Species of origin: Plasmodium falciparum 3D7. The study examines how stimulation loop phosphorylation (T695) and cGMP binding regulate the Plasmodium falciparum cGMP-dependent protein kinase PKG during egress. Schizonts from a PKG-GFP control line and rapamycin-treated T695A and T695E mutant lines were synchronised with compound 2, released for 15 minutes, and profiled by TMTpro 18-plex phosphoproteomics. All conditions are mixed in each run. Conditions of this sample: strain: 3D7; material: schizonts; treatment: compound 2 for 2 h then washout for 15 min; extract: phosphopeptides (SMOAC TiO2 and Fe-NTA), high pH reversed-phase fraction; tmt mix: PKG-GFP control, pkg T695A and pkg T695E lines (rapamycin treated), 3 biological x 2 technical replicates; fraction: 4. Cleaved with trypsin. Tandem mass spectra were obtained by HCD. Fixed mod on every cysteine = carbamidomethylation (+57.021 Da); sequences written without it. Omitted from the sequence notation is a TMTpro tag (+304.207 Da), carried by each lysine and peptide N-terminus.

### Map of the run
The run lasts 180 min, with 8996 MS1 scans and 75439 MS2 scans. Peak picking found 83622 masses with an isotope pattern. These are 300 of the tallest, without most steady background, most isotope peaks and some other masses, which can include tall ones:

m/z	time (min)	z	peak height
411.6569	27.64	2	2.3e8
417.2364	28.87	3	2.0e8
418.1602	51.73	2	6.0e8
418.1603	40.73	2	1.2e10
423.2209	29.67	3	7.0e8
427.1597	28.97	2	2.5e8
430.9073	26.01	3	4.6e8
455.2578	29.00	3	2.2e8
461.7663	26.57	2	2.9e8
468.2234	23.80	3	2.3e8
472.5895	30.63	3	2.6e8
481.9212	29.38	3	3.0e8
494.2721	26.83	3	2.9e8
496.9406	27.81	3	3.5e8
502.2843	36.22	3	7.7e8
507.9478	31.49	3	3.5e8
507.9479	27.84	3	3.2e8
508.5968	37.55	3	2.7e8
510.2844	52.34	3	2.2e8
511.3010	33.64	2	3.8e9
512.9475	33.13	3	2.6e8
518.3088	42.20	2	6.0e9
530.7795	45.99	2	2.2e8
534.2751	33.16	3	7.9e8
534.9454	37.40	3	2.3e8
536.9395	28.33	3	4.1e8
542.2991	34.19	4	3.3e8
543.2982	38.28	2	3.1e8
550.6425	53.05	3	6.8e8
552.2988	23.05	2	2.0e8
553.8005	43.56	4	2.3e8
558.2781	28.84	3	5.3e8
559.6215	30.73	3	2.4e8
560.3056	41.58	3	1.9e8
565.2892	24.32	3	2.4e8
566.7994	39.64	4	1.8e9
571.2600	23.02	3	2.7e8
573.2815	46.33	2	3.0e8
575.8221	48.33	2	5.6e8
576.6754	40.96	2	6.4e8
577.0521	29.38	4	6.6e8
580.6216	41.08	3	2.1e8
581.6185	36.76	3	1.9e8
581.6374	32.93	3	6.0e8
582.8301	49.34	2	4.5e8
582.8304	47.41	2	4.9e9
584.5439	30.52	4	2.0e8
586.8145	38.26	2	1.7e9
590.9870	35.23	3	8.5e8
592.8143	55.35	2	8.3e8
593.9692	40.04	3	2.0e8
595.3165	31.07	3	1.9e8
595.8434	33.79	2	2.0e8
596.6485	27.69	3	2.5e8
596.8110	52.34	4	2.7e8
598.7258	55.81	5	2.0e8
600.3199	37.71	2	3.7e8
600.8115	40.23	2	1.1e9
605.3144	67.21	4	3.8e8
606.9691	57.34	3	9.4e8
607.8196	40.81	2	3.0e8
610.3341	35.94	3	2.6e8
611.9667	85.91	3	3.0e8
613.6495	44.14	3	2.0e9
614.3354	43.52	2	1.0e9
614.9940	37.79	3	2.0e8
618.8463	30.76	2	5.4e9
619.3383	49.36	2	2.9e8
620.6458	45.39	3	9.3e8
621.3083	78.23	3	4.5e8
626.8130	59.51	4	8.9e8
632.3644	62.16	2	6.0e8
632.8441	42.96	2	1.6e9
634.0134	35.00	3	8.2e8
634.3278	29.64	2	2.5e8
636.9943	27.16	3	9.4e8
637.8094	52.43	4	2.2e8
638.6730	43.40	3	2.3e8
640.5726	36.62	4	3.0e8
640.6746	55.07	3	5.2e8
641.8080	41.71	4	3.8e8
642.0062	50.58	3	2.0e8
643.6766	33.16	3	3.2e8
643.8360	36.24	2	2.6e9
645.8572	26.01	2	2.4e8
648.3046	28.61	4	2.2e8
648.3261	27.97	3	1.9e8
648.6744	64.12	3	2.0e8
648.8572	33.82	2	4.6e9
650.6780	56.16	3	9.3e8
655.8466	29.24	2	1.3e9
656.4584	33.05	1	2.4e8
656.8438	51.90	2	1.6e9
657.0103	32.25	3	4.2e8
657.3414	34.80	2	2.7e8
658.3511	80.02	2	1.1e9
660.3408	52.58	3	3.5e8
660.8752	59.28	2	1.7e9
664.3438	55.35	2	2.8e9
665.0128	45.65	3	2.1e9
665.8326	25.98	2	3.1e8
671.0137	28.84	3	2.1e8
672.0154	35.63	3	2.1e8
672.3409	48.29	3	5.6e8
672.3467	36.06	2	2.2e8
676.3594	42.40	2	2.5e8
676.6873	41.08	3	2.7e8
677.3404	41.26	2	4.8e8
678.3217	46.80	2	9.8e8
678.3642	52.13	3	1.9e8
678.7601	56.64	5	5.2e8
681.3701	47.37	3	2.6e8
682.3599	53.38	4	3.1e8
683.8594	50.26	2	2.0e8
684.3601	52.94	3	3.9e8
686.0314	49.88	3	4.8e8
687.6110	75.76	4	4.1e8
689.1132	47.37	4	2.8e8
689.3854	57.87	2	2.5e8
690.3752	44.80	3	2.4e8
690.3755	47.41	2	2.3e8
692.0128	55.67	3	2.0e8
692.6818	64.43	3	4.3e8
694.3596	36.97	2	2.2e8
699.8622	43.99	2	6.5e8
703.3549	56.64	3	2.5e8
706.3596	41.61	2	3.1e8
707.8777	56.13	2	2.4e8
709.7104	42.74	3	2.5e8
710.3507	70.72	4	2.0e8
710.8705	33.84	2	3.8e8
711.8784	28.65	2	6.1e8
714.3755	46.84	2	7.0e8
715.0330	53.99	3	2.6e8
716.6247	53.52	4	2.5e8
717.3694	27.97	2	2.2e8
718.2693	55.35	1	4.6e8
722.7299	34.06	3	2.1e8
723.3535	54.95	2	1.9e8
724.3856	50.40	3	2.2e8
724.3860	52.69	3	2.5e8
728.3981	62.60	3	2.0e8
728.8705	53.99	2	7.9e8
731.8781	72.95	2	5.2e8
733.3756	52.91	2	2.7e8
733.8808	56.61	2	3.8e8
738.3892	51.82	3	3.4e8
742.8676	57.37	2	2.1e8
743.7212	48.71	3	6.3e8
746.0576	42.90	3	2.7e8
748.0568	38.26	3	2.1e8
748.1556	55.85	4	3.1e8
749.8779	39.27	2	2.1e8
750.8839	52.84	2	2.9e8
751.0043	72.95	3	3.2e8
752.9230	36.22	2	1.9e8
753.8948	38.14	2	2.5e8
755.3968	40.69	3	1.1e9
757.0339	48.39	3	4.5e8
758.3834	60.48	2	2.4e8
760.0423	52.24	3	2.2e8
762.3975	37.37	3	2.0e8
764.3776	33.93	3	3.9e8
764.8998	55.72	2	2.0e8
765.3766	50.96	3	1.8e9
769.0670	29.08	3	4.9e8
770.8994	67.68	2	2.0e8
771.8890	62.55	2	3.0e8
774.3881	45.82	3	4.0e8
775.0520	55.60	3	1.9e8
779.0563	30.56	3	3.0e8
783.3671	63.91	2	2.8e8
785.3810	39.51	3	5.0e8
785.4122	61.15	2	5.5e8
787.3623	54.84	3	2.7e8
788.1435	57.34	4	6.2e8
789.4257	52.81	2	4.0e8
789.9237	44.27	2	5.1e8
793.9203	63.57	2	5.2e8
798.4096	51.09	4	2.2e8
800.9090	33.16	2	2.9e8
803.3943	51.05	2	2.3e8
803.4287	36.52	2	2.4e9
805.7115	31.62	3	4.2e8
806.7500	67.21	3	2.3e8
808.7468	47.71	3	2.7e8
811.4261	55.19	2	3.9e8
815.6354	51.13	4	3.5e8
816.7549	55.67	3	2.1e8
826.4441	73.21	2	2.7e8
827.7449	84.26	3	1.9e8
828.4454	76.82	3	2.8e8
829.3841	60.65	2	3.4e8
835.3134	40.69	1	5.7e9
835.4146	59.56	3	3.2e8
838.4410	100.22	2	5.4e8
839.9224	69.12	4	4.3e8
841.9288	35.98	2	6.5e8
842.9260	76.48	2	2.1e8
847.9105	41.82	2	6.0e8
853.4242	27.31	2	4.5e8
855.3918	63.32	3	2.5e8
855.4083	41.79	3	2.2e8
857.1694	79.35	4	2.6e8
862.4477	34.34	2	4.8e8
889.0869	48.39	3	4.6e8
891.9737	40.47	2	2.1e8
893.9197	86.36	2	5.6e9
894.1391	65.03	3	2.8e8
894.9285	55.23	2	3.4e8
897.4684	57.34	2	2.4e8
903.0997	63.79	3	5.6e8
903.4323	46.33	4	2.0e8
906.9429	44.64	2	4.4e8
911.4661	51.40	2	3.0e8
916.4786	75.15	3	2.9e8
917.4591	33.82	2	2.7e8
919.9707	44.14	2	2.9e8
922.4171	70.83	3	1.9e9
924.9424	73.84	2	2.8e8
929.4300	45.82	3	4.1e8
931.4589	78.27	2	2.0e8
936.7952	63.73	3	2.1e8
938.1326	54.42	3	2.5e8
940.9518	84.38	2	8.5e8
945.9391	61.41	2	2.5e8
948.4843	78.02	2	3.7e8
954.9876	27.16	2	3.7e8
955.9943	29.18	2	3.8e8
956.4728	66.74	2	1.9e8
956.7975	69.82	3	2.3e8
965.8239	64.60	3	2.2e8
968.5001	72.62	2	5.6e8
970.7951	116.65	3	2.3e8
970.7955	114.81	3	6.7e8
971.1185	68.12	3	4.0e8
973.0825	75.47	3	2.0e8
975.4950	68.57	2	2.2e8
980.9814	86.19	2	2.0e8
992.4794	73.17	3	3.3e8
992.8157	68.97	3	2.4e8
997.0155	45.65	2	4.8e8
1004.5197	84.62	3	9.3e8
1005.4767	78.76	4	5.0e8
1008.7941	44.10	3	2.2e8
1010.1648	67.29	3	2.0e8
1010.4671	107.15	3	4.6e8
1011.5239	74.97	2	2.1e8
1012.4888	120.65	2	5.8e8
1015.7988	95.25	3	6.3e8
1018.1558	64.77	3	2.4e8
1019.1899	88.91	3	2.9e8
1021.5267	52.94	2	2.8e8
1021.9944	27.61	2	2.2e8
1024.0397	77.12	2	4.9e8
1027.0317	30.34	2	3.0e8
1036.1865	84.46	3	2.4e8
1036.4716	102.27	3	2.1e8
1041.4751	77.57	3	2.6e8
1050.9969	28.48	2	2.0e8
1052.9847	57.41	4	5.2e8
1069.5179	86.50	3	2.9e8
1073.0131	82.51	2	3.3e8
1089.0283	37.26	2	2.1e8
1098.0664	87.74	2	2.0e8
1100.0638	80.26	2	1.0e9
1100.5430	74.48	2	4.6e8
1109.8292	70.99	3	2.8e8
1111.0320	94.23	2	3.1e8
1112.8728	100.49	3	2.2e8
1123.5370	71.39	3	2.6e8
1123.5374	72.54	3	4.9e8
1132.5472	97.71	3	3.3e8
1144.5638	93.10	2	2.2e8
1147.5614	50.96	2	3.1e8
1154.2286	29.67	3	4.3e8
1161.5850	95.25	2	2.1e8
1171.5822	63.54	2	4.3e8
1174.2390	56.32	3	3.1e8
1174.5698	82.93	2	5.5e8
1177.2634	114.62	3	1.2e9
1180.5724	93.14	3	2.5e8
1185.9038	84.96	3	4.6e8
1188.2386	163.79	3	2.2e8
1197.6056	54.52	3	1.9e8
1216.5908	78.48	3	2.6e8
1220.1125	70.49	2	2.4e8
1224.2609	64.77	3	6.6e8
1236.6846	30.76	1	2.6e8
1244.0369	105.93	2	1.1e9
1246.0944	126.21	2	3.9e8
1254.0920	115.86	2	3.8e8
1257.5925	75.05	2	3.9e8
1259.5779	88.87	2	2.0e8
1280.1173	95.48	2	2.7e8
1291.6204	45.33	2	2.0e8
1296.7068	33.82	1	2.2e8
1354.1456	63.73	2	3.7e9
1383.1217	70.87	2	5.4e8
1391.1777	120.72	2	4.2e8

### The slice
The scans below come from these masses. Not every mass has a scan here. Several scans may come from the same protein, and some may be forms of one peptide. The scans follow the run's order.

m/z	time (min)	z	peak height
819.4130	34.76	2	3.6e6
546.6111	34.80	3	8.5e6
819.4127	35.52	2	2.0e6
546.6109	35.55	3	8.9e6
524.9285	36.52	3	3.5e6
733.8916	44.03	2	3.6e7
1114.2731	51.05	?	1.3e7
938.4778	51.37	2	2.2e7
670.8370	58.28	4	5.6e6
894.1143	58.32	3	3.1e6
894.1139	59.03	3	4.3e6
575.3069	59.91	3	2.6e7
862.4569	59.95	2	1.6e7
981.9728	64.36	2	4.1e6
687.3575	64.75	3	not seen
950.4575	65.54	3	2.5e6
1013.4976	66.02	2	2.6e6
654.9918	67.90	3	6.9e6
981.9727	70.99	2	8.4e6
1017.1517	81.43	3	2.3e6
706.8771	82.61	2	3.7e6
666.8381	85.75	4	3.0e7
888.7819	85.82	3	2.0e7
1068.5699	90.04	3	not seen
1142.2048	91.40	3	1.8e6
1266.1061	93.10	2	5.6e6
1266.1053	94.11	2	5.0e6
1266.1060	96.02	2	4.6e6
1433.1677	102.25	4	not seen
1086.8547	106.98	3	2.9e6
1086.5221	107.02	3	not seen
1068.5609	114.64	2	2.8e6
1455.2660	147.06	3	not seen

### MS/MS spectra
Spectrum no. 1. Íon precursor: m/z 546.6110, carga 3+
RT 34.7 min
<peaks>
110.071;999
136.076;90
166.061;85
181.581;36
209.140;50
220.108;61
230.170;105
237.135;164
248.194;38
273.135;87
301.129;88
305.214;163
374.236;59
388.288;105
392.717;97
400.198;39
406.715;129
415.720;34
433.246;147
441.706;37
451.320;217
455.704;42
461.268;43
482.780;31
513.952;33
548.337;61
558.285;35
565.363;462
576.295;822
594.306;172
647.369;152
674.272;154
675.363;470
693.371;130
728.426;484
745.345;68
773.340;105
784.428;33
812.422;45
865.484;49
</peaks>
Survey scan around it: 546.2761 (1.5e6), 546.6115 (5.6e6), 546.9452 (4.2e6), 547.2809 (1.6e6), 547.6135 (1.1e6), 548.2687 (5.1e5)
Interpreted peaks: 110.071 [imm(H)], 136.076 [imm(Y)], 209.140 [internal VH-CO], 237.135 [internal VH], 273.135 [internal HY-CO], 301.129 [internal HY], 305.214 [tag ion], 400.198 [internal VHY], 406.715 [b5-H3PO4^2], 433.246 [y4^2], 451.320 [y1], 455.704 [b5^2], 461.268 [b2-H3PO4], 482.780 [y5^2], 513.952 [prec-H3PO4^3], 548.337 [y2-NH3], 565.363 [y2], 576.295 [b3-H3PO4], 674.272 [b3], 675.363 [b4-H3PO4], 728.426 [y3], 745.345 [a4], 773.340 [b4], 812.422 [b5-H3PO4], 865.484 [y4]
Possible peptides: {"S[Phospho]SDVHYNK": "fair", "SS[Phospho]DVHYNK": "speculative"}
The doubt is over which residue is modified.
Protein: Uncharacterized protein PF3D7_1225600 (PF3D7_1225600, Q8I5G1)

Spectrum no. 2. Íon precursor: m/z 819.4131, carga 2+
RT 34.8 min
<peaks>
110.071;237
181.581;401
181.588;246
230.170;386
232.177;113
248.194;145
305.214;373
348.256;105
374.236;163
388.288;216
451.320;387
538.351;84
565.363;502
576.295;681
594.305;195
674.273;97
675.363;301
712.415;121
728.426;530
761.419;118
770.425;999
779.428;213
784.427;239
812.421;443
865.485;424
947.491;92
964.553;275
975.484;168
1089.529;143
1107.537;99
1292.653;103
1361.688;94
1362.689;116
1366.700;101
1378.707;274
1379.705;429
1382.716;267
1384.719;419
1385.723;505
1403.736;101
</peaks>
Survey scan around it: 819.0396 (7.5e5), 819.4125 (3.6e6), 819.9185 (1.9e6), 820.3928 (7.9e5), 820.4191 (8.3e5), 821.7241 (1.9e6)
Interpreted peaks: 110.071 [imm(H)], 305.214 [tag ion], 451.320 [y1], 565.363 [y2], 576.295 [b3-H3PO4], 674.273 [b3], 675.363 [b4-H3PO4], 728.426 [y3], 770.425 [prec-H3PO4^2], 812.421 [b5-H3PO4], 865.485 [y4], 964.553 [y5], 975.484 [b6-H3PO4], 1089.529 [b7-H3PO4]
Possible peptides: {"S[Phospho]SDVHYNK": "good", "SS[Phospho]DVHYNK": "speculative"}
The doubt is over which residue is modified.
Protein: Uncharacterized protein PF3D7_1225600 (PF3D7_1225600, Q8I5G1)

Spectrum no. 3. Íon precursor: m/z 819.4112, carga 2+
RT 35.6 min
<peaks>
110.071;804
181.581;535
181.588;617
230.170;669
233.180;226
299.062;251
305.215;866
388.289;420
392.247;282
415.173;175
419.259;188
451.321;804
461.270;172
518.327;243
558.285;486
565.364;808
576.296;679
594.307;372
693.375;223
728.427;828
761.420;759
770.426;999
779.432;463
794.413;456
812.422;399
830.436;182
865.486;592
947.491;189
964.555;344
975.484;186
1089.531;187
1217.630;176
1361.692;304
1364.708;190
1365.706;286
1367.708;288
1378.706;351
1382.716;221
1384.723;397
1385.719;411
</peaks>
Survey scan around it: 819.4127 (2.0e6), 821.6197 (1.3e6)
Same precursor as scan 2. A modification may sit on another residue here, which would move the fragments between the two sites. The peaks in common include scan 2's y1, y2, y3, y4 and y5.
Interpreted peaks: 110.071 [imm(H)], 305.215 [tag ion], 392.247 [b1], 415.173 [internal HYN], 451.321 [y1], 461.270 [b2-H3PO4], 565.364 [y2], 576.296 [b3-H3PO4], 728.427 [y3], 770.426 [prec-H3PO4^2], 812.422 [b5-H3PO4], 865.486 [y4], 964.555 [y5], 975.484 [b6-H3PO4], 1089.531 [b7-H3PO4]
Possible peptides: {"SS[Phospho]DVHYNK": "firm"}
Protein: Uncharacterized protein PF3D7_1225600 (PF3D7_1225600, Q8I5G1)

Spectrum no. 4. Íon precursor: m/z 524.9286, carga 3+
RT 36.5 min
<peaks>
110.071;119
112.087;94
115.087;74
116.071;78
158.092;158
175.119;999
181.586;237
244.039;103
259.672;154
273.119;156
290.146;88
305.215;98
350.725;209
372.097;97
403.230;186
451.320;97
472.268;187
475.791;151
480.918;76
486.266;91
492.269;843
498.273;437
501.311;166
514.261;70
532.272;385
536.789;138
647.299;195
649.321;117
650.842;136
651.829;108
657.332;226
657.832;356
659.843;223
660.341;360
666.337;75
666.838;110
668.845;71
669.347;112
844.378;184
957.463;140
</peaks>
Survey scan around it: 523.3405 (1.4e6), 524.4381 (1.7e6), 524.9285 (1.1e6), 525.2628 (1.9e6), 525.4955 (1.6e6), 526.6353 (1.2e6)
Interpreted peaks: 112.087 [imm(R-NH3)], 158.092 [y1-NH3], 175.119 [y1], 259.672 [b2^2], 273.119 [y2-NH3], 290.146 [y2], 305.215 [tag ion], 350.725 [b4-H3PO4^2], 403.230 [y3], 472.268 [b6-H3PO4^2], 492.269 [prec-H3PO4^3], 501.311 [b2-NH3], 514.261 [y4-H2O], 532.272 [y4], 536.789 [b7-H3PO4^2], 647.299 [y5], 650.842 [b9-H3PO4^2], 844.378 [y7-H3PO4], 957.463 [y8-H3PO4]
Possible peptides: {"GRLS[Phospho]QDEIDR": "firm"}
Protein: Heat shock 70 kDa protein (P11144)

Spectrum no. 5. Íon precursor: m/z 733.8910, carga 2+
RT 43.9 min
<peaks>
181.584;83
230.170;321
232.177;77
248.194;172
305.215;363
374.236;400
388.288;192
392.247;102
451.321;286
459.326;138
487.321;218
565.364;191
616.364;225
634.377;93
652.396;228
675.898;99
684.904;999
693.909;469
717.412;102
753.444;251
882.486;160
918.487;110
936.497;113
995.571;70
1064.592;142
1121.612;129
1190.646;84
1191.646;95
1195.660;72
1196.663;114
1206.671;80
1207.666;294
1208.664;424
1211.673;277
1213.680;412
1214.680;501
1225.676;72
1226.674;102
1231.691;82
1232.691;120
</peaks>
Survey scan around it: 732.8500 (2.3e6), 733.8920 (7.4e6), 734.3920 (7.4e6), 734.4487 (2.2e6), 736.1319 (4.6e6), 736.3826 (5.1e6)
Interpreted peaks: 305.215 [tag ion], 451.321 [y1], 487.321 [b2-H3PO4], 565.364 [y2], 616.364 [b3-H3PO4], 652.396 [y3], 684.904 [prec-H3PO4^2], 717.412 [b4-H3PO4], 753.444 [y4], 882.486 [y5], 918.487 [b6-H3PO4], 995.571 [y6]
Possible peptides: {"S[Phospho]IETSNK": "firm"}
Protein: Uncharacterized protein PF3D7_1225600 (PF3D7_1225600, Q8I5G1)

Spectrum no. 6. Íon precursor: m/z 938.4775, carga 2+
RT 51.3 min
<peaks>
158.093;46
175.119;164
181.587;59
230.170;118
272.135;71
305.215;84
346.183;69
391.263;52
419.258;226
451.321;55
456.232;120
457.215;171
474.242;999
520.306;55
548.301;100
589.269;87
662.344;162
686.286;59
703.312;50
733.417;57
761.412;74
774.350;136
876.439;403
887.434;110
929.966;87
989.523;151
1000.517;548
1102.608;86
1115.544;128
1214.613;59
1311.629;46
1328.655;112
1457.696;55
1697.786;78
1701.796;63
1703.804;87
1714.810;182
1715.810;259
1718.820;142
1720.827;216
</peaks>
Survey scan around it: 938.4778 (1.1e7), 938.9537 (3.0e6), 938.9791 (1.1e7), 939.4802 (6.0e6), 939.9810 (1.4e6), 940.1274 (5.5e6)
Interpreted peaks: 158.093 [y1-NH3], 175.119 [y1], 272.135 [y2-NH3], 305.215 [tag ion], 346.183 [y3], 391.263 [a1], 419.258 [b1], 456.232 [y4-H2O], 457.215 [y4-NH3], 474.242 [y4], 520.306 [a2], 548.301 [b2], 589.269 [y5], 662.344 [b3], 686.286 [y6-NH3], 703.312 [y6], 733.417 [a4], 761.412 [b4], 774.350 [y7], 876.439 [b5], 887.434 [y8], 929.966 [prec-NH3^2], 989.523 [b6], 1000.517 [y9], 1102.608 [b7], 1115.544 [y10], 1214.613 [y11], 1311.629 [y12-NH3], 1328.655 [y12], 1457.696 [y13]
Possible peptides: {"NENVDIIANDQGNR": "firm"}
Protein: Heat shock 70 kDa protein (P11144)

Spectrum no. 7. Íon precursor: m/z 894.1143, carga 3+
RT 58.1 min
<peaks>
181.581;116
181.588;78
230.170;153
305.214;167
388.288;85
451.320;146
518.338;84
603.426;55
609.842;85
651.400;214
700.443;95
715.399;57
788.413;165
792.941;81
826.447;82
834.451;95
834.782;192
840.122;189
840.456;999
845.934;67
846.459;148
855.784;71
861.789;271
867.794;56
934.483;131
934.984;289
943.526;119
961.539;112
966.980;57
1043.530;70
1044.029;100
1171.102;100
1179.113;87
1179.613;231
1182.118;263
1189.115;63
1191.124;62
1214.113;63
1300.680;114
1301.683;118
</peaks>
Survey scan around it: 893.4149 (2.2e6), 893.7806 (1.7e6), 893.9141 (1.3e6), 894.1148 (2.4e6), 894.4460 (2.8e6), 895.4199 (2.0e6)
Interpreted peaks: 305.214 [tag ion], 451.320 [y1], 518.338 [b2], 603.426 [a3], 651.400 [y3], 700.443 [b4-H3PO4], 943.526 [b6-H3PO4], 961.539 [y6-H2O], 1300.680 [b9-H3PO4], 1301.683 [b9-H3PO4 M+1]
Possible peptides: {"GRLS[Phospho]QDEIDRM[Oxidation]VNDAEK": "good"}
Protein: Heat shock 70 kDa protein (P11144)

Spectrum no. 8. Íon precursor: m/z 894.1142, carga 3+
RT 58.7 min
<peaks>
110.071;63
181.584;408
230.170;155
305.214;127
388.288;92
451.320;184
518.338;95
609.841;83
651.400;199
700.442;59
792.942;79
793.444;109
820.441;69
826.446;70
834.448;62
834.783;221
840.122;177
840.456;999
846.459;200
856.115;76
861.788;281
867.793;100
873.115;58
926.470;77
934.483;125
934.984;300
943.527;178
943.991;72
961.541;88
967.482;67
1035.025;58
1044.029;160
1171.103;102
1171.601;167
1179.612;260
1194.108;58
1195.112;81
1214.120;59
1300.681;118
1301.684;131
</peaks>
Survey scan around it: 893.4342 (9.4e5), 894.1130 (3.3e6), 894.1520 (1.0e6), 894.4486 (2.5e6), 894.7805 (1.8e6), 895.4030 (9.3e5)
Same precursor as scan 7. Shared peaks include that scan's b2, y1 and y3.
Interpreted peaks: 305.214 [tag ion], 451.320 [y1], 518.338 [b2], 651.400 [y3], 700.442 [b4-H3PO4], 926.470 [b5], 943.527 [b6-H3PO4], 961.541 [y6-H2O], 1300.681 [b9-H3PO4], 1301.684 [b9-H3PO4 M+1]
Possible peptides: {"GRLS[Phospho]QDEIDRM[Oxidation]VNDAEK": "good"}
Protein: Heat shock 70 kDa protein (P11144)

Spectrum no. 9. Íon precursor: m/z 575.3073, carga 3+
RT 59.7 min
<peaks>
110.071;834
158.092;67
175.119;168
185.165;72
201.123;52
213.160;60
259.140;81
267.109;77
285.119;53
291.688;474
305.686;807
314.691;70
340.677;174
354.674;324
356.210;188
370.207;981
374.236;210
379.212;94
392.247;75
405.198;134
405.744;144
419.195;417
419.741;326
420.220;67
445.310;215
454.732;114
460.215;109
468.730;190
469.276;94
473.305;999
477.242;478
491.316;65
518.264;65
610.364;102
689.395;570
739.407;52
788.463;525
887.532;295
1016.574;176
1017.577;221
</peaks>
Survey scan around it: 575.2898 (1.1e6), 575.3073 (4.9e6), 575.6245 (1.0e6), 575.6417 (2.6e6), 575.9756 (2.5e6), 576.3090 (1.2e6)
Interpreted peaks: 110.071 [imm(H)], 158.092 [y1-NH3], 175.119 [y1], 185.165 [internal VL-CO], 213.160 [internal VL], 259.140 [y2-NH3], 267.109 [internal HE], 305.686 [b3-H3PO4^2], 354.674 [b3^2], 370.207 [b4-H3PO4^2], 419.195 [b4^2], 419.741 [b5-H3PO4^2], 420.220 [y4], 460.215 [y5-NH3], 468.730 [b5^2], 469.276 [b6-H3PO4^2], 473.305 [b2-H3PO4], 477.242 [y5], 518.264 [b6^2], 610.364 [b3-H3PO4], 689.395 [y7], 739.407 [b4-H3PO4], 788.463 [y8], 887.532 [y9], 1016.574 [y10], 1017.577 [y10 M+1]
Possible peptides: {"S[Phospho]VHEVVLVGGSTR": "firm"}
Protein: Heat shock 70 kDa protein (P11144)

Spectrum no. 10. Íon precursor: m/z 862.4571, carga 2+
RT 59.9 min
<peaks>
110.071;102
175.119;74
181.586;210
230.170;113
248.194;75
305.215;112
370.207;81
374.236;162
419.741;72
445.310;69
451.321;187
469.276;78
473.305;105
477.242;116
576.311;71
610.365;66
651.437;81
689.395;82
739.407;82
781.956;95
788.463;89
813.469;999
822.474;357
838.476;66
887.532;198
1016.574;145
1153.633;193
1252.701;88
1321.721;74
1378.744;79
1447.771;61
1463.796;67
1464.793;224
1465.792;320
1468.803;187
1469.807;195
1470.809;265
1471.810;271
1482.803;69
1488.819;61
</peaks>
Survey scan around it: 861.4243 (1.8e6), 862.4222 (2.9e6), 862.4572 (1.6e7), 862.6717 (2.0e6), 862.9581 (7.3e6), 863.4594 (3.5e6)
Same neutral mass as scan 9, in a different charge state and at about the same time. The peaks in common include that scan's y1, y5, y7, y8, y9 and y10.
Interpreted peaks: 110.071 [imm(H)], 175.119 [y1], 305.215 [tag ion], 469.276 [b6-H3PO4^2], 473.305 [b2-H3PO4], 477.242 [y5], 576.311 [y6], 610.365 [b3-H3PO4], 689.395 [y7], 739.407 [b4-H3PO4], 788.463 [y8], 813.469 [prec-H3PO4^2], 838.476 [b5-H3PO4], 887.532 [y9], 1016.574 [y10], 1153.633 [y11], 1252.701 [y12]
Possible peptides: {"S[Phospho]VHEVVLVGGSTR": "firm"}
Protein: Heat shock 70 kDa protein (P11144)

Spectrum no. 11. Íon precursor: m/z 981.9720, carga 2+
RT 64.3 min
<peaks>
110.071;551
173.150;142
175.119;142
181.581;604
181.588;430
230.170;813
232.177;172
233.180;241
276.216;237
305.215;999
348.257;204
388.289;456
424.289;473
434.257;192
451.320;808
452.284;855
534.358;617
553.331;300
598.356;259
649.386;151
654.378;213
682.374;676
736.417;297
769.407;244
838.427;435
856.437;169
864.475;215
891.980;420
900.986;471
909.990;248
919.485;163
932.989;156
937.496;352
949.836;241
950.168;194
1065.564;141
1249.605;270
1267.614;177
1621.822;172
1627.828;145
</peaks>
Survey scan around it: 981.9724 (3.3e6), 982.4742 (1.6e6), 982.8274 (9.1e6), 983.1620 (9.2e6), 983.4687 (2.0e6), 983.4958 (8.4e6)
Interpreted peaks: 305.215 [tag ion], 424.289 [a1], 451.320 [y1], 452.284 [b1], 534.358 [y2-CH4SO], 553.331 [b2], 598.356 [y2], 649.386 [y3-CH4SO], 654.378 [a3], 682.374 [b3], 769.407 [b4], 838.427 [b5-H2O], 856.437 [b5], 932.989 [prec-H3PO4^2], 937.496 [b6-H2O], 1065.564 [b7-H2O], 1267.614 [b9-H3PO4]
Possible peptides: {"FTESSVQS[Phospho]DM[Oxidation]K": "good", "FTESS[Phospho]VQSDM[Oxidation]K": "speculative"}
The doubt is over which residue is modified.
Protein: Heat shock 70 kDa protein (P11144)

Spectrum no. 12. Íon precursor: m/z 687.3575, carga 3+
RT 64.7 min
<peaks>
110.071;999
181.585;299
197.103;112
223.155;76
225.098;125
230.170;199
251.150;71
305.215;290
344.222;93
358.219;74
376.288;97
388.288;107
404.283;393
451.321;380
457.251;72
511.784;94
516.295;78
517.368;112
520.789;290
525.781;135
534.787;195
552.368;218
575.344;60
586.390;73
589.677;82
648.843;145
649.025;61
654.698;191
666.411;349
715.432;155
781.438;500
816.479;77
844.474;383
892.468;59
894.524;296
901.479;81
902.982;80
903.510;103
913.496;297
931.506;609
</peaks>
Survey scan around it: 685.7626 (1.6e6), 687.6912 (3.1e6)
Interpreted peaks: 110.071 [imm(H)], 197.103 [internal SH-CO], 223.155 [internal HL-CO], 225.098 [internal SH], 251.150 [internal HL], 305.215 [tag ion], 376.288 [a1], 404.283 [b1], 451.321 [y1], 516.295 [y6^2], 517.368 [b2], 534.787 [b7-H3PO4^2], 552.368 [y2], 586.390 [b3-H3PO4], 648.843 [b9-H3PO4^2], 654.698 [prec-H3PO4^3], 666.411 [y3], 715.432 [b4-H3PO4], 781.438 [y4], 844.474 [b5-H3PO4], 894.524 [y5], 931.506 [b6-H3PO4]
Possible peptides: {"VIS[Phospho]EESHLDNTK": "firm"}
Protein: Uncharacterized protein PF3D7_1225600 (PF3D7_1225600, Q8I5G1)

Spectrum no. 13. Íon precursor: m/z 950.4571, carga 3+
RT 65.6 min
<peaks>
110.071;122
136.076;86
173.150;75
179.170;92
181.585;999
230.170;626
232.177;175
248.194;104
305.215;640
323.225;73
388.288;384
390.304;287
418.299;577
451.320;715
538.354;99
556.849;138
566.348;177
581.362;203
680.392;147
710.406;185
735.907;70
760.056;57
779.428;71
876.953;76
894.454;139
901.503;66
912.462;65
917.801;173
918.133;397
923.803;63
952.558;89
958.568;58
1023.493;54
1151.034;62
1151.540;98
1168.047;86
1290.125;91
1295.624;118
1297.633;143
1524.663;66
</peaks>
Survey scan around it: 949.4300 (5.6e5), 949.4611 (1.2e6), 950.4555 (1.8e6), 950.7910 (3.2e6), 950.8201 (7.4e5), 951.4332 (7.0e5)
Interpreted peaks: 136.076 [imm(Y)], 305.215 [tag ion], 390.304 [a1], 418.299 [b1], 451.320 [y1], 556.849 [y4^2], 566.348 [y2], 581.362 [b2], 680.392 [y3], 710.406 [b3], 735.907 [y7^2], 779.428 [b4-H3PO4], 894.454 [b5-H3PO4], 917.801 [prec-H3PO4^3], 918.133 [prec-H3PO4^3 M+1], 1023.493 [b6-H3PO4], 1151.034 [b14-H3PO4^2], 1151.540 [b14-H3PO4^2 M+1], 1524.663 [b10-H3PO4]
Possible peptides: {"LYES[Phospho]DEEEENDKNDK": "firm"}
Protein: Uncharacterized protein PF3D7_1225600 (PF3D7_1225600, Q8I5G1)

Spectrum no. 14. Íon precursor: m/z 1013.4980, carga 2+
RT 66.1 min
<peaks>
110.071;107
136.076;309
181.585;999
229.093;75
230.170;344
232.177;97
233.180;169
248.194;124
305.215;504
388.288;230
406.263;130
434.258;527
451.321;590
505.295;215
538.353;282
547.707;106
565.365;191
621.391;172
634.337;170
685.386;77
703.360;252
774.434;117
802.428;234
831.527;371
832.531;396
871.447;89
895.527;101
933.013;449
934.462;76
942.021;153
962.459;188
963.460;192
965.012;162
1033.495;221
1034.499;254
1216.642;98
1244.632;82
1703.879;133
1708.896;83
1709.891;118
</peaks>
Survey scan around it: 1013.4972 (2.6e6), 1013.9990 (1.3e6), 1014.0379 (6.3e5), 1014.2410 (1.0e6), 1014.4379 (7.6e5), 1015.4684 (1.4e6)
Interpreted peaks: 305.215 [tag ion], 406.263 [a1], 434.258 [b1], 451.321 [y1], 505.295 [b2], 538.353 [y2], 621.391 [y3-CH4SO], 634.337 [b3], 685.386 [y3], 703.360 [b4-H3PO4], 802.428 [b5-H3PO4], 831.527 [y5-CH4SO], 832.531 [y5-CH4SO M+1], 895.527 [y5], 962.459 [b6-H3PO4], 963.460 [b6-H3PO4 M+1], 1033.495 [b7-H3PO4], 1034.499 [b7-H3PO4 M+1]
Possible peptides: {"EAES[Phospho]VCAPIM[Oxidation]SK": "firm"}
Protein: Heat shock 70 kDa protein (P11144)

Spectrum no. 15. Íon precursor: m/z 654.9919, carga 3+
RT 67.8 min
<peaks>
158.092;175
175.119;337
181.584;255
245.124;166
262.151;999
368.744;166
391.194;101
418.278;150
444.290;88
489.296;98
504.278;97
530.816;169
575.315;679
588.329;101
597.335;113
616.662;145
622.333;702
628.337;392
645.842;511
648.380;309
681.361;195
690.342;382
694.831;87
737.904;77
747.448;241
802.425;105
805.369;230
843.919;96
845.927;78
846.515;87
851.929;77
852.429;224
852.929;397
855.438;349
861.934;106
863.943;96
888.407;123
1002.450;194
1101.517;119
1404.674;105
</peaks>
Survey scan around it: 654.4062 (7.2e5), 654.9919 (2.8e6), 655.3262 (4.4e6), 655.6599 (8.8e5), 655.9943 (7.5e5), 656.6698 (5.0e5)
Interpreted peaks: 158.092 [y1-NH3], 175.119 [y1], 245.124 [y2-NH3], 262.151 [y2], 391.194 [y3], 489.296 [b6^2], 504.278 [y4], 530.816 [b7-H3PO4^2], 575.315 [y5], 588.329 [b8-H3PO4^2], 622.333 [prec-H3PO4^3], 645.842 [b9-H3PO4^2], 648.380 [b3-NH3], 681.361 [b10-H3PO4^2], 690.342 [y6], 694.831 [b9^2], 737.904 [b11-H3PO4^2], 747.448 [b4-NH3], 802.425 [b12-H3PO4^2], 805.369 [y7], 846.515 [b5-NH3], 888.407 [y8-H3PO4], 1002.450 [y9-H3PO4], 1101.517 [y10-H3PO4], 1404.674 [y13-H3PO4]
Possible peptides: {"RFGVVNT[Phospho]DDALESR": "firm"}
Protein: SAP domain-containing protein, putative (PF3D7_0912500, C0H535)

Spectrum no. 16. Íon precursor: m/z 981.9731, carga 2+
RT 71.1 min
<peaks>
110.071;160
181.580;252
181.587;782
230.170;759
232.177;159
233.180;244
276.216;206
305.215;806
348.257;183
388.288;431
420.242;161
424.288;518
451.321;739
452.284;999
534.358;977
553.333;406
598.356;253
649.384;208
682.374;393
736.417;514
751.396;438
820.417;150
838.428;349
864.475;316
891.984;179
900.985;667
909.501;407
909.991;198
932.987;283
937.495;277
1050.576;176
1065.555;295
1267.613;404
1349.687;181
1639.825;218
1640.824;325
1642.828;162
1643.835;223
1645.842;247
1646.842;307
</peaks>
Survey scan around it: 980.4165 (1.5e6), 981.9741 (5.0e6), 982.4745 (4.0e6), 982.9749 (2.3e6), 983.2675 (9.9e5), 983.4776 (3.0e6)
Same precursor as scan 11, but 7 min later. A modification may sit on another residue here, which would move the fragments between the two sites. Shared peaks include that scan's b1, b2, b3, y1 and y2.
Interpreted peaks: 305.215 [tag ion], 424.288 [a1], 451.321 [y1], 452.284 [b1], 534.358 [y2-CH4SO], 553.333 [b2], 598.356 [y2], 649.384 [y3-CH4SO], 682.374 [b3], 736.417 [y4-CH4SO], 751.396 [b4-H3PO4], 838.428 [b5-H3PO4], 864.475 [y5-CH4SO], 932.987 [prec-H3PO4^2], 937.495 [b6-H3PO4], 1050.576 [y7-CH4SO], 1065.555 [b7-H3PO4], 1267.613 [b9-H3PO4]
Possible peptides: {"FTES[Phospho]SVQSDM[Oxidation]K": "tentative", "FTESS[Phospho]VQSDM[Oxidation]K": "tentative"}
The doubt is over which residue is modified.
Protein: Heat shock 70 kDa protein (P11144)

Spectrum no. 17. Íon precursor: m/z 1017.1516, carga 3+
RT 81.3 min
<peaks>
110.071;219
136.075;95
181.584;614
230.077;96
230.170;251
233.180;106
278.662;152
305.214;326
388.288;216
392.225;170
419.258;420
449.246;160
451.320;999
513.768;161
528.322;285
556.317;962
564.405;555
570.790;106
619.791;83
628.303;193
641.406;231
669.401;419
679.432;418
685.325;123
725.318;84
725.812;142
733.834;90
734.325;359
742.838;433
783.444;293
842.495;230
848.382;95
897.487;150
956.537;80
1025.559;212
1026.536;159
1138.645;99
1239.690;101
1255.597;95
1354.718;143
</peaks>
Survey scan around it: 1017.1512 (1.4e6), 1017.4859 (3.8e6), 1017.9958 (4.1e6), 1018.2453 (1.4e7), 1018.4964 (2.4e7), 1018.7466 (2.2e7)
Interpreted peaks: 110.071 [imm(H)], 136.075 [imm(Y)], 230.077 [internal ND], 278.662 [b2^2], 305.214 [tag ion], 392.225 [b4^2], 419.258 [b1], 449.246 [b5^2], 451.320 [y1], 513.768 [b6^2], 528.322 [a2], 556.317 [b2], 564.405 [y2], 570.790 [b7^2], 619.791 [b8-NH3^2], 628.303 [b8^2], 641.406 [a3], 669.401 [b3], 679.432 [y3], 685.325 [b9^2], 733.834 [b10-H2O^2], 734.325 [b10-NH3^2], 742.838 [b10^2], 783.444 [b4], 842.495 [y4], 848.382 [b12-NH3^2], 897.487 [b5], 956.537 [y5], 1025.559 [y6-H3PO4], 1026.536 [b6], 1138.645 [y7-H3PO4], 1239.690 [y8-H3PO4], 1255.597 [b8], 1354.718 [y9-H3PO4]
Possible peptides: {"NHINNENDNDIDTIS[Phospho]NYDIK": "firm"}
Protein: Fam-b protein (PF3D7_1478800, Q8IK47)

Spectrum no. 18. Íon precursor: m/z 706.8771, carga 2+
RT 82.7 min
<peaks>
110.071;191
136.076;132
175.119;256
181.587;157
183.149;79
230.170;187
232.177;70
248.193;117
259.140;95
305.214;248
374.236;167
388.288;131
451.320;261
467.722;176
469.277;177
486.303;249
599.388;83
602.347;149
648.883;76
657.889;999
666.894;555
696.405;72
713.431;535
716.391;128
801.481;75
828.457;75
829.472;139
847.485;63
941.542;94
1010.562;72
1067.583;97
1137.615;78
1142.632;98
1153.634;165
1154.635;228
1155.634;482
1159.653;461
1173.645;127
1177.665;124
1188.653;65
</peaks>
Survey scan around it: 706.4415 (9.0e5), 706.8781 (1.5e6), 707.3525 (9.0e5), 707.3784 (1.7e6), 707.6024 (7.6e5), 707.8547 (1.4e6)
Interpreted peaks: 175.119 [y1], 259.140 [y2-NH3], 305.214 [tag ion], 469.277 [y4-NH3], 486.303 [y4], 599.388 [y5], 602.347 [b3-H3PO4], 657.889 [prec-H3PO4^2], 696.405 [y6-NH3], 713.431 [y6], 716.391 [b4-H3PO4], 828.457 [y7], 829.472 [b5-H3PO4], 941.542 [y8]
Possible peptides: {"S[Phospho]IDNLPITR": "firm"}
Protein: Uncharacterized protein PF3D7_1225600 (PF3D7_1225600, Q8I5G1)

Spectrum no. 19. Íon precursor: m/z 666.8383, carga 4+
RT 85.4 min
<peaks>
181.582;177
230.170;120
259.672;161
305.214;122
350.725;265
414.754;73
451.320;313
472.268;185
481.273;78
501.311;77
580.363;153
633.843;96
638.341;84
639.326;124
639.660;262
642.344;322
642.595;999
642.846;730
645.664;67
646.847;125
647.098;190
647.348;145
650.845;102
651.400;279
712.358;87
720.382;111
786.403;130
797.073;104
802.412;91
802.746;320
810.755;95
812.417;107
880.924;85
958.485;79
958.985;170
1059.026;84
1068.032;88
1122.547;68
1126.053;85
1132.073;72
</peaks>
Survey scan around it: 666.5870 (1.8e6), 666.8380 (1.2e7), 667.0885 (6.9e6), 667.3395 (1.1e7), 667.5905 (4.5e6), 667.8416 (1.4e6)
Interpreted peaks: 259.672 [b2^2], 305.214 [tag ion], 350.725 [b4-H3PO4^2], 414.754 [b5-H3PO4^2], 451.320 [y1], 472.268 [b6-H3PO4^2], 501.311 [b2-NH3], 580.363 [y2], 633.843 [y8^2], 642.344 [prec-H3PO4^4], 650.845 [b9-H3PO4^2], 651.400 [y3], 812.417 [y11^2], 958.485 [b14-H3PO4^2], 958.985 [b14-H3PO4^2 M+1]
Possible peptides: {"GRLS[Phospho]QDEIDRMVNDAEK": "firm"}
Protein: Heat shock 70 kDa protein (P11144)

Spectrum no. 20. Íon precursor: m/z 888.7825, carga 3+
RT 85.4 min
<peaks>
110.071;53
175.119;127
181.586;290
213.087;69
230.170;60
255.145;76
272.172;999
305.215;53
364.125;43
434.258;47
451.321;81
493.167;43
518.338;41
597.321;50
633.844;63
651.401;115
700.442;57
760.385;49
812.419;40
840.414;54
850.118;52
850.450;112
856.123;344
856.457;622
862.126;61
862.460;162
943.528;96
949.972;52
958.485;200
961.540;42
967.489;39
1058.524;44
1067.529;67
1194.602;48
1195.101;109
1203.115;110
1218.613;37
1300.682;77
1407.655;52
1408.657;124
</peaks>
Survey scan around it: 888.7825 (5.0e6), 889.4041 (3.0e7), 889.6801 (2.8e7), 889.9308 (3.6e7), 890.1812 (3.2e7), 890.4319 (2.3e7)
The same neutral mass as scan 19, in a different charge state and at about the same time. Shared peaks include scan 19's y1, y3, y8^2 and y11^2.
Interpreted peaks: 305.215 [tag ion], 451.321 [y1], 518.338 [b2], 633.844 [y8^2], 651.401 [y3], 700.442 [b4-H3PO4], 812.419 [y11^2], 856.123 [prec-H3PO4^3], 856.457 [prec-H3PO4^3 M+1], 862.460 [y5-H2O], 943.528 [b6-H3PO4], 958.485 [b14-H3PO4^2], 1058.524 [b16-H3PO4^2], 1300.682 [b9-H3PO4]
Possible peptides: {"GRLS[Phospho]QDEIDRMVNDAEK": "good"}
Protein: Heat shock 70 kDa protein (P11144)

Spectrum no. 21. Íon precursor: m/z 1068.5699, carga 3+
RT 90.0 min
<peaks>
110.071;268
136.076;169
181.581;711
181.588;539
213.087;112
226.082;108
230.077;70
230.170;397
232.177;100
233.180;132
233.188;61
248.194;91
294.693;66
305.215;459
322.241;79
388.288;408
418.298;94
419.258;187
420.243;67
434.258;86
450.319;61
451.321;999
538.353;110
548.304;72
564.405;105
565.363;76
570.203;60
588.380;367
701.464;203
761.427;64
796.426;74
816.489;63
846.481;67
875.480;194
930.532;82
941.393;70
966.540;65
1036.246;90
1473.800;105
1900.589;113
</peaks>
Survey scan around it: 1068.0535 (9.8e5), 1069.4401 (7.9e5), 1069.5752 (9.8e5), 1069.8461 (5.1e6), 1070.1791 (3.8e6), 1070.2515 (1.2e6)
Interpreted peaks: none made
Possible peptides: no reliable match

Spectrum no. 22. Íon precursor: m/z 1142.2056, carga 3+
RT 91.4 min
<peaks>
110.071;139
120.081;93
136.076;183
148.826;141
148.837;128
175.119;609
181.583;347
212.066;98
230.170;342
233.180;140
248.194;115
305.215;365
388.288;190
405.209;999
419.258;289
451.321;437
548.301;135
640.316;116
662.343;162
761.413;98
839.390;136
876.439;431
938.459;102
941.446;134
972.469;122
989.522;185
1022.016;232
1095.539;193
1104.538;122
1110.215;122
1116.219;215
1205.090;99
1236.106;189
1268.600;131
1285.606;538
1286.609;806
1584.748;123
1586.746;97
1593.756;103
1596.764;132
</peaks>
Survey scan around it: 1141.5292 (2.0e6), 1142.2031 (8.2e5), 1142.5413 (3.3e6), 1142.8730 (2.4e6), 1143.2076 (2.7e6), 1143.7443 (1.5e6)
Compared with scan 6, the neutral mass is about 1548.65 Da heavier. The peaks in common include scan 6's b1, b2, b3, b4, b5, b6 and y1.
Interpreted peaks: 120.081 [imm(F)], 136.076 [imm(Y)], 175.119 [y1], 305.215 [tag ion], 405.209 [y3], 419.258 [b1], 548.301 [b2], 662.343 [b3], 761.413 [b4], 839.390 [y7], 876.439 [b5], 938.459 [y8], 989.522 [b6], 1285.606 [y11], 1286.609 [y11 M+1]
Possible peptides: {"NENVDIIANDQGNRTT[Phospho]PSYVAFTDTER": "fair", "NENVDIIANDQGNRT[Phospho]TPSYVAFTDTER": "speculative"}
The doubt is over which residue is modified.
Protein: Heat shock 70 kDa protein (P11144)

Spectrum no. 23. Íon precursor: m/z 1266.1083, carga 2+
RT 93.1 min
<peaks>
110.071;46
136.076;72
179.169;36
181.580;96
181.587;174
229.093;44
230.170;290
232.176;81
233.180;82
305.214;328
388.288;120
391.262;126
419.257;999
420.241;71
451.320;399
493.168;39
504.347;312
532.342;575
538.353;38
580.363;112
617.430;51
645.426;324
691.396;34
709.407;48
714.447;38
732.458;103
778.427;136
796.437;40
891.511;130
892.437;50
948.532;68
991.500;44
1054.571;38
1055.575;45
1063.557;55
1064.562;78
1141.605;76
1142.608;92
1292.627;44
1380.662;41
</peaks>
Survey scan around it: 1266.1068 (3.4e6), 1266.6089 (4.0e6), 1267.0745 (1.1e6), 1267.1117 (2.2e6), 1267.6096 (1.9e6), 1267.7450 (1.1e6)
Interpreted peaks: 136.076 [imm(Y)], 305.214 [tag ion], 391.262 [a1], 419.257 [b1], 451.320 [y1], 504.347 [a2], 532.342 [b2], 580.363 [y2], 617.430 [a3], 645.426 [b3], 691.396 [y3-H2O], 709.407 [y3], 714.447 [b4-H2O], 732.458 [b4], 778.427 [y4-H3PO4], 891.511 [y5-H3PO4], 948.532 [b6], 1054.571 [y6-H3PO4], 1055.575 [y6-H3PO4 M+1], 1063.557 [b7], 1141.605 [y7-H3PO4], 1142.608 [y7-H3PO4 M+1], 1292.627 [b9]
Possible peptides: {"NIISTDDNDSYLS[Phospho]EEK": "firm"}
Protein: SAP domain-containing protein, putative (PF3D7_0912500, C0H535)

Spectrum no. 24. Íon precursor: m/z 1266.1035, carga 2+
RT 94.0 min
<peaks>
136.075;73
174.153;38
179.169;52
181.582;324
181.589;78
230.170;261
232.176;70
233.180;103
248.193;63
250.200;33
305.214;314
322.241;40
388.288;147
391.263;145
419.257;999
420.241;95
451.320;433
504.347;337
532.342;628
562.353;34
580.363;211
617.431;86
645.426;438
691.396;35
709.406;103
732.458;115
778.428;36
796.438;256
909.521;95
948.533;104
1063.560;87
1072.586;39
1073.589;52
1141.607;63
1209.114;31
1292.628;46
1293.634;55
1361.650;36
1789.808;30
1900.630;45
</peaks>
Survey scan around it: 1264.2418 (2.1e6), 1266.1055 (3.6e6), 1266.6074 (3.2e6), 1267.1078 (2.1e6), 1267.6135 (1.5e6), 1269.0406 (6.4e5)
Same precursor as scan 23. A modification may sit on another residue here, which would move the fragments between the two sites. Shared peaks include scan 23's b3, b4, b6, b7, b9, y1, y2 and y3.
Interpreted peaks: 136.075 [imm(Y)], 305.214 [tag ion], 391.263 [a1], 419.257 [b1], 451.320 [y1], 504.347 [a2], 532.342 [b2], 562.353 [y2-H2O], 580.363 [y2], 617.431 [a3], 645.426 [b3], 691.396 [y3-H2O], 709.406 [y3], 732.458 [b4], 778.428 [y4-H2O], 796.438 [y4], 909.521 [y5], 948.533 [b6], 1063.560 [b7], 1072.586 [y6], 1073.589 [y6 M+1], 1141.607 [y7-H3PO4], 1292.628 [b9], 1293.634 [b9 M+1], 1361.650 [b10-H3PO4]
Possible peptides: {"NIISTDDNDS[Phospho]YLSEEK": "firm"}
Protein: SAP domain-containing protein, putative (PF3D7_0912500, C0H535)

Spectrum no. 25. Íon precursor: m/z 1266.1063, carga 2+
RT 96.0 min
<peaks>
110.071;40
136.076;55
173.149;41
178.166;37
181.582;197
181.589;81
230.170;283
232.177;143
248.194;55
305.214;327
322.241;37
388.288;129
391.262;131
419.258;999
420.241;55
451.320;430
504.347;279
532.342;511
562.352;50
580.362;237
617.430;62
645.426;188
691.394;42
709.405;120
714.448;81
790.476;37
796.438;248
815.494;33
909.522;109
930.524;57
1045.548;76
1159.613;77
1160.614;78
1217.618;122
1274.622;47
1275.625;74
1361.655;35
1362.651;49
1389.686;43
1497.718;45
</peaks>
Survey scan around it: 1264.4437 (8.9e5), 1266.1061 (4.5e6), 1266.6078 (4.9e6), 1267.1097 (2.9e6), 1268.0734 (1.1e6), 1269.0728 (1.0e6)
The same precursor as scan 23, but 3 min later. A modification may sit on another residue here, which would move the fragments between the two sites. Recurring here: scan 23's b1, b2, b3, y1, y2 and y3.
Interpreted peaks: 136.076 [imm(Y)], 305.214 [tag ion], 391.262 [a1], 419.258 [b1], 451.320 [y1], 504.347 [a2], 532.342 [b2], 562.352 [y2-H2O], 580.362 [y2], 617.430 [a3], 645.426 [b3], 691.394 [y3-H2O], 709.405 [y3], 714.448 [b4-H3PO4], 796.438 [y4], 815.494 [b5-H3PO4], 909.522 [y5], 930.524 [b6-H3PO4], 1045.548 [b7-H3PO4], 1159.613 [y7], 1160.614 [y7 M+1], 1361.655 [b10-H3PO4], 1362.651 [b10-H3PO4 M+1]
Possible peptides: {"NIIS[Phospho]TDDNDSYLSEEK": "fair", "NIIST[Phospho]DDNDSYLSEEK": "speculative"}
The doubt is over which residue is modified.
Protein: SAP domain-containing protein, putative (PF3D7_0912500, C0H535)

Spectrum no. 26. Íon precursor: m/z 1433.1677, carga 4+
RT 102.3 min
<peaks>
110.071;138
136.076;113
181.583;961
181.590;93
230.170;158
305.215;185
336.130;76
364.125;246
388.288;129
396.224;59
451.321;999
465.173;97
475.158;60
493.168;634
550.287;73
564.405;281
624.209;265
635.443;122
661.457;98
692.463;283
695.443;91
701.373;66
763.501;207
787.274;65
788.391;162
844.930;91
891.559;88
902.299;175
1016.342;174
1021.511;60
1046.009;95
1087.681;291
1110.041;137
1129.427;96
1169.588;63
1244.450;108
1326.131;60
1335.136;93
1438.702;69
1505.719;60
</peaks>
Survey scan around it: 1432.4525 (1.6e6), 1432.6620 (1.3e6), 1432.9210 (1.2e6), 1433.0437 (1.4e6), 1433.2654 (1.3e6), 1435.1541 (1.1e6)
Interpreted peaks: none made
Possible peptides: no reliable match

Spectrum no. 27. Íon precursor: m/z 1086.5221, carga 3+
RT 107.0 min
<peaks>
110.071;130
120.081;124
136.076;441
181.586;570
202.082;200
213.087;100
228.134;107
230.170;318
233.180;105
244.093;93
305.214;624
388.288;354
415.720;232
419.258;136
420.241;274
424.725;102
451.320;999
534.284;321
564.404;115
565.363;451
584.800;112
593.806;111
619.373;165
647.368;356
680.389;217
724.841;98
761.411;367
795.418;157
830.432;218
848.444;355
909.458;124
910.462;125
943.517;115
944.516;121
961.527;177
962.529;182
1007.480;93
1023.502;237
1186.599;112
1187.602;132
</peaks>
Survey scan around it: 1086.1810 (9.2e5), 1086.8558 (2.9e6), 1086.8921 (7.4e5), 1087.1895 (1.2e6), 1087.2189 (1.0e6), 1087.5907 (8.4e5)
Interpreted peaks: 136.076 [imm(Y)], 202.082 [internal NS], 228.134 [internal NI], 305.214 [tag ion], 420.241 [b1], 451.320 [y1], 534.284 [b2], 565.363 [y2], 619.373 [a3], 647.368 [b3], 680.389 [y3], 761.411 [b4], 795.418 [y4], 830.432 [b5-H2O], 848.444 [b5], 909.458 [y5], 910.462 [y5 M+1], 943.517 [b6-H2O], 944.516 [b6-H2O M+1], 961.527 [b6], 962.529 [b6 M+1], 1023.502 [y6]
Possible peptides: {"DNINSLS[Phospho]SSYILDNSNINNDDNK": "speculative", "DNINSLSS[Phospho]SYILDNSNINNDDNK": "speculative", "DNINSLSSS[Phospho]YILDNSNINNDDNK": "speculative", "DNINSLSSSYILDNS[Phospho]NINNDDNK": "speculative"}
The doubt is over which residue is modified.
Protein: SAP domain-containing protein, putative (PF3D7_0912500, C0H535)

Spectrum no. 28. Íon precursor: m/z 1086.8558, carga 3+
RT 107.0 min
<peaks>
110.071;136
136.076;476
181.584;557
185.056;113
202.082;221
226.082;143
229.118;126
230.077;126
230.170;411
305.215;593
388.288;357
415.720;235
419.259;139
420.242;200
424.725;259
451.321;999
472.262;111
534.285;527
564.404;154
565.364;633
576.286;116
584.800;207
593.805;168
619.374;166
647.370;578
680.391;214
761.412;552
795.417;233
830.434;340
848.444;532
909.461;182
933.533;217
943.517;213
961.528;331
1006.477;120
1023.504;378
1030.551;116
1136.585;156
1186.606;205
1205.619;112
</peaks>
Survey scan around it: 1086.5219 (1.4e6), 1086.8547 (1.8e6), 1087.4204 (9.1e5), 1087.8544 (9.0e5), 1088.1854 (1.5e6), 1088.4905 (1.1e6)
Interpreted peaks: 136.076 [imm(Y)], 202.082 [internal NS], 229.118 [internal LD], 230.077 [internal DN], 305.215 [tag ion], 420.242 [b1], 451.321 [y1], 534.285 [b2], 565.364 [y2], 619.374 [a3], 647.370 [b3], 680.391 [y3], 761.412 [b4], 795.417 [y4], 830.434 [b5-H2O], 848.444 [b5], 909.461 [y5], 933.533 [a6], 943.517 [b6-H2O], 961.528 [b6], 1006.477 [y6-NH3], 1023.504 [y6], 1030.551 [b7-H3PO4], 1136.585 [y7]
Possible peptides: {"DNINSLS[Phospho]SSYILDNSNINNDDNK via the M+1 peak": "speculative", "DNINSLSS[Phospho]SYILDNSNINNDDNK via the M+1 peak": "speculative", "DNINSLSSS[Phospho]YILDNSNINNDDNK via the M+1 peak": "speculative", "DNINSLSSSYILDNS[Phospho]NINNDDNK via the M+1 peak": "speculative"}
The doubt is over which residue is modified.
Protein: SAP domain-containing protein, putative (PF3D7_0912500, C0H535)

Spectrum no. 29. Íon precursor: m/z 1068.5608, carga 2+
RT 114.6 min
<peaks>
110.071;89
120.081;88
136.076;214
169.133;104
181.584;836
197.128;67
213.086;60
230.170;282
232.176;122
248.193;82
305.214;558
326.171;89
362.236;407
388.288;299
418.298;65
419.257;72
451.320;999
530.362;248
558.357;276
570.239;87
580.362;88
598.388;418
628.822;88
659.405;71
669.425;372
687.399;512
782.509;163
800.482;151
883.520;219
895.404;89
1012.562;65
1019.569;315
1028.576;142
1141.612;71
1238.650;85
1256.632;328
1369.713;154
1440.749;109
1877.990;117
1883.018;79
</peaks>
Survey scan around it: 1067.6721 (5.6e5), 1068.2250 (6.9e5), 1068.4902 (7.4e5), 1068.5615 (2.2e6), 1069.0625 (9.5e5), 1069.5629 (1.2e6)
Interpreted peaks: 120.081 [imm(F)], 169.133 [internal PV-CO], 197.128 [internal PV], 305.214 [tag ion], 326.171 [internal PVE], 362.236 [b1], 451.320 [y1], 530.362 [a3], 558.357 [b3], 598.388 [y2], 659.405 [a4], 669.425 [y3], 687.399 [b4], 782.509 [y4], 800.482 [b5], 883.520 [b6-H3PO4], 1012.562 [b7-H3PO4], 1019.569 [prec-H3PO4^2], 1141.612 [b8-H3PO4], 1238.650 [y8-H3PO4], 1256.632 [b9-H3PO4], 1369.713 [b10-H3PO4], 1440.749 [b11-H3PO4]
Possible peptides: {"GPVELT[Phospho]EEDIAFK": "firm"}
Protein: Translation machinery-associated protein 7, putative (PF3D7_0323000, O97314)

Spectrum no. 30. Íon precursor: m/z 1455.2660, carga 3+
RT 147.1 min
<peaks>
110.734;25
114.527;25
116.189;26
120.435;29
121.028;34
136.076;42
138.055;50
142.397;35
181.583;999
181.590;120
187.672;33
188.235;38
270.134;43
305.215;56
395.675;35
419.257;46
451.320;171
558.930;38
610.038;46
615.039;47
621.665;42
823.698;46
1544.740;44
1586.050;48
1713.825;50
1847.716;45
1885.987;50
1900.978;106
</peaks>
Interpreted peaks: none made
Possible peptides: no confident match

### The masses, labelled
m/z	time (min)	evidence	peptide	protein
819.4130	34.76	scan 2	S[Phospho]SDVHYNK (site uncertain)	PF3D7_1225600
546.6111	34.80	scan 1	S[Phospho]SDVHYNK (site uncertain)	PF3D7_1225600
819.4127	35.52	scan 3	SS[Phospho]DVHYNK	PF3D7_1225600
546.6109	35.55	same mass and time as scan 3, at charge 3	SS[Phospho]DVHYNK	PF3D7_1225600
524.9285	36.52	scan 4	GRLS[Phospho]QDEIDR	Heat shock 70 kDa protein (P11144)
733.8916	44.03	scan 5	S[Phospho]IETSNK	PF3D7_1225600
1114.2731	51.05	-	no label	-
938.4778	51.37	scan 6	NENVDIIANDQGNR	Heat shock 70 kDa protein (P11144)
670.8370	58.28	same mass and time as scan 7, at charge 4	GRLS[Phospho]QDEIDRM[Oxidation]VNDAEK	Heat shock 70 kDa protein (P11144)
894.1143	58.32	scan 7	GRLS[Phospho]QDEIDRM[Oxidation]VNDAEK	Heat shock 70 kDa protein (P11144)
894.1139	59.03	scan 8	GRLS[Phospho]QDEIDRM[Oxidation]VNDAEK	Heat shock 70 kDa protein (P11144)
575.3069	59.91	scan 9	S[Phospho]VHEVVLVGGSTR	Heat shock 70 kDa protein (P11144)
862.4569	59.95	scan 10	S[Phospho]VHEVVLVGGSTR	Heat shock 70 kDa protein (P11144)
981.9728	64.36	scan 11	FTESSVQS[Phospho]DM[Oxidation]K (site uncertain)	Heat shock 70 kDa protein (P11144)
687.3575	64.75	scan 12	VIS[Phospho]EESHLDNTK	PF3D7_1225600
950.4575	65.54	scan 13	LYES[Phospho]DEEEENDKNDK	PF3D7_1225600
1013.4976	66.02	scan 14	EAES[Phospho]VCAPIM[Oxidation]SK	Heat shock 70 kDa protein (P11144)
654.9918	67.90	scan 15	RFGVVNT[Phospho]DDALESR	SAP domain-containing protein, putative (C0H535)
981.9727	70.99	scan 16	FTES[Phospho]SVQSDM[Oxidation]K (site uncertain)	Heat shock 70 kDa protein (P11144)
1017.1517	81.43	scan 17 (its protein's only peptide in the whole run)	NHINNENDNDIDTIS[Phospho]NYDIK	Fam-b protein (Q8IK47) (rests on one peptide)
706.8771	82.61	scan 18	S[Phospho]IDNLPITR	PF3D7_1225600
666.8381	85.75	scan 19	GRLS[Phospho]QDEIDRMVNDAEK	Heat shock 70 kDa protein (P11144)
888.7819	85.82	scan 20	GRLS[Phospho]QDEIDRMVNDAEK	Heat shock 70 kDa protein (P11144)
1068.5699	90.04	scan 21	no label	-
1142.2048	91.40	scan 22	NENVDIIANDQGNRTT[Phospho]PSYVAFTDTER (site uncertain)	Heat shock 70 kDa protein (P11144)
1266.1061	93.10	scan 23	NIISTDDNDSYLS[Phospho]EEK	SAP domain-containing protein, putative (C0H535)
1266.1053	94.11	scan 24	NIISTDDNDS[Phospho]YLSEEK	SAP domain-containing protein, putative (C0H535)
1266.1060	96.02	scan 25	NIIS[Phospho]TDDNDSYLSEEK (site uncertain)	SAP domain-containing protein, putative (C0H535)
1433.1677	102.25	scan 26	no label	-
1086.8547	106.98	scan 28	DNINSLS[Phospho]SSYILDNSNINNDDNK via the M+1 peak (site uncertain)	SAP domain-containing protein, putative (C0H535)
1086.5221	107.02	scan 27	DNINSLS[Phospho]SSYILDNSNINNDDNK (site uncertain)	SAP domain-containing protein, putative (C0H535)
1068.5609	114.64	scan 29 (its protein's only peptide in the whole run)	GPVELT[Phospho]EEDIAFK	Translation machinery-associated protein 7, putative (O97314) (rests on one peptide)
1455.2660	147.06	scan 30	no label	-

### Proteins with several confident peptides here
- Scans 1, 2, 3, 5, 12, 13 and 18: 5 peptides of Uncharacterized protein PF3D7_1225600 (PF3D7_1225600, Q8I5G1). These scans cover residues 74-80, 96-110, 264-271, 280-291 and 581-589 of its 781 residues.
- Scans 4, 6, 7, 8, 9, 10, 11, 14, 16, 19, 20 and 22: 7 peptides of Heat shock 70 kDa protein (P11144). These scans cover residues 34-60, 89-99, 343-355, 521-537 and 611-622 of its 681 residues.
- Scans 15, 23, 24, 25, 27 and 28: 3 peptides of SAP domain-containing protein, putative (PF3D7_0912500, C0H535). These scans cover residues 41-63, 189-204 and 212-225 of its 288 residues.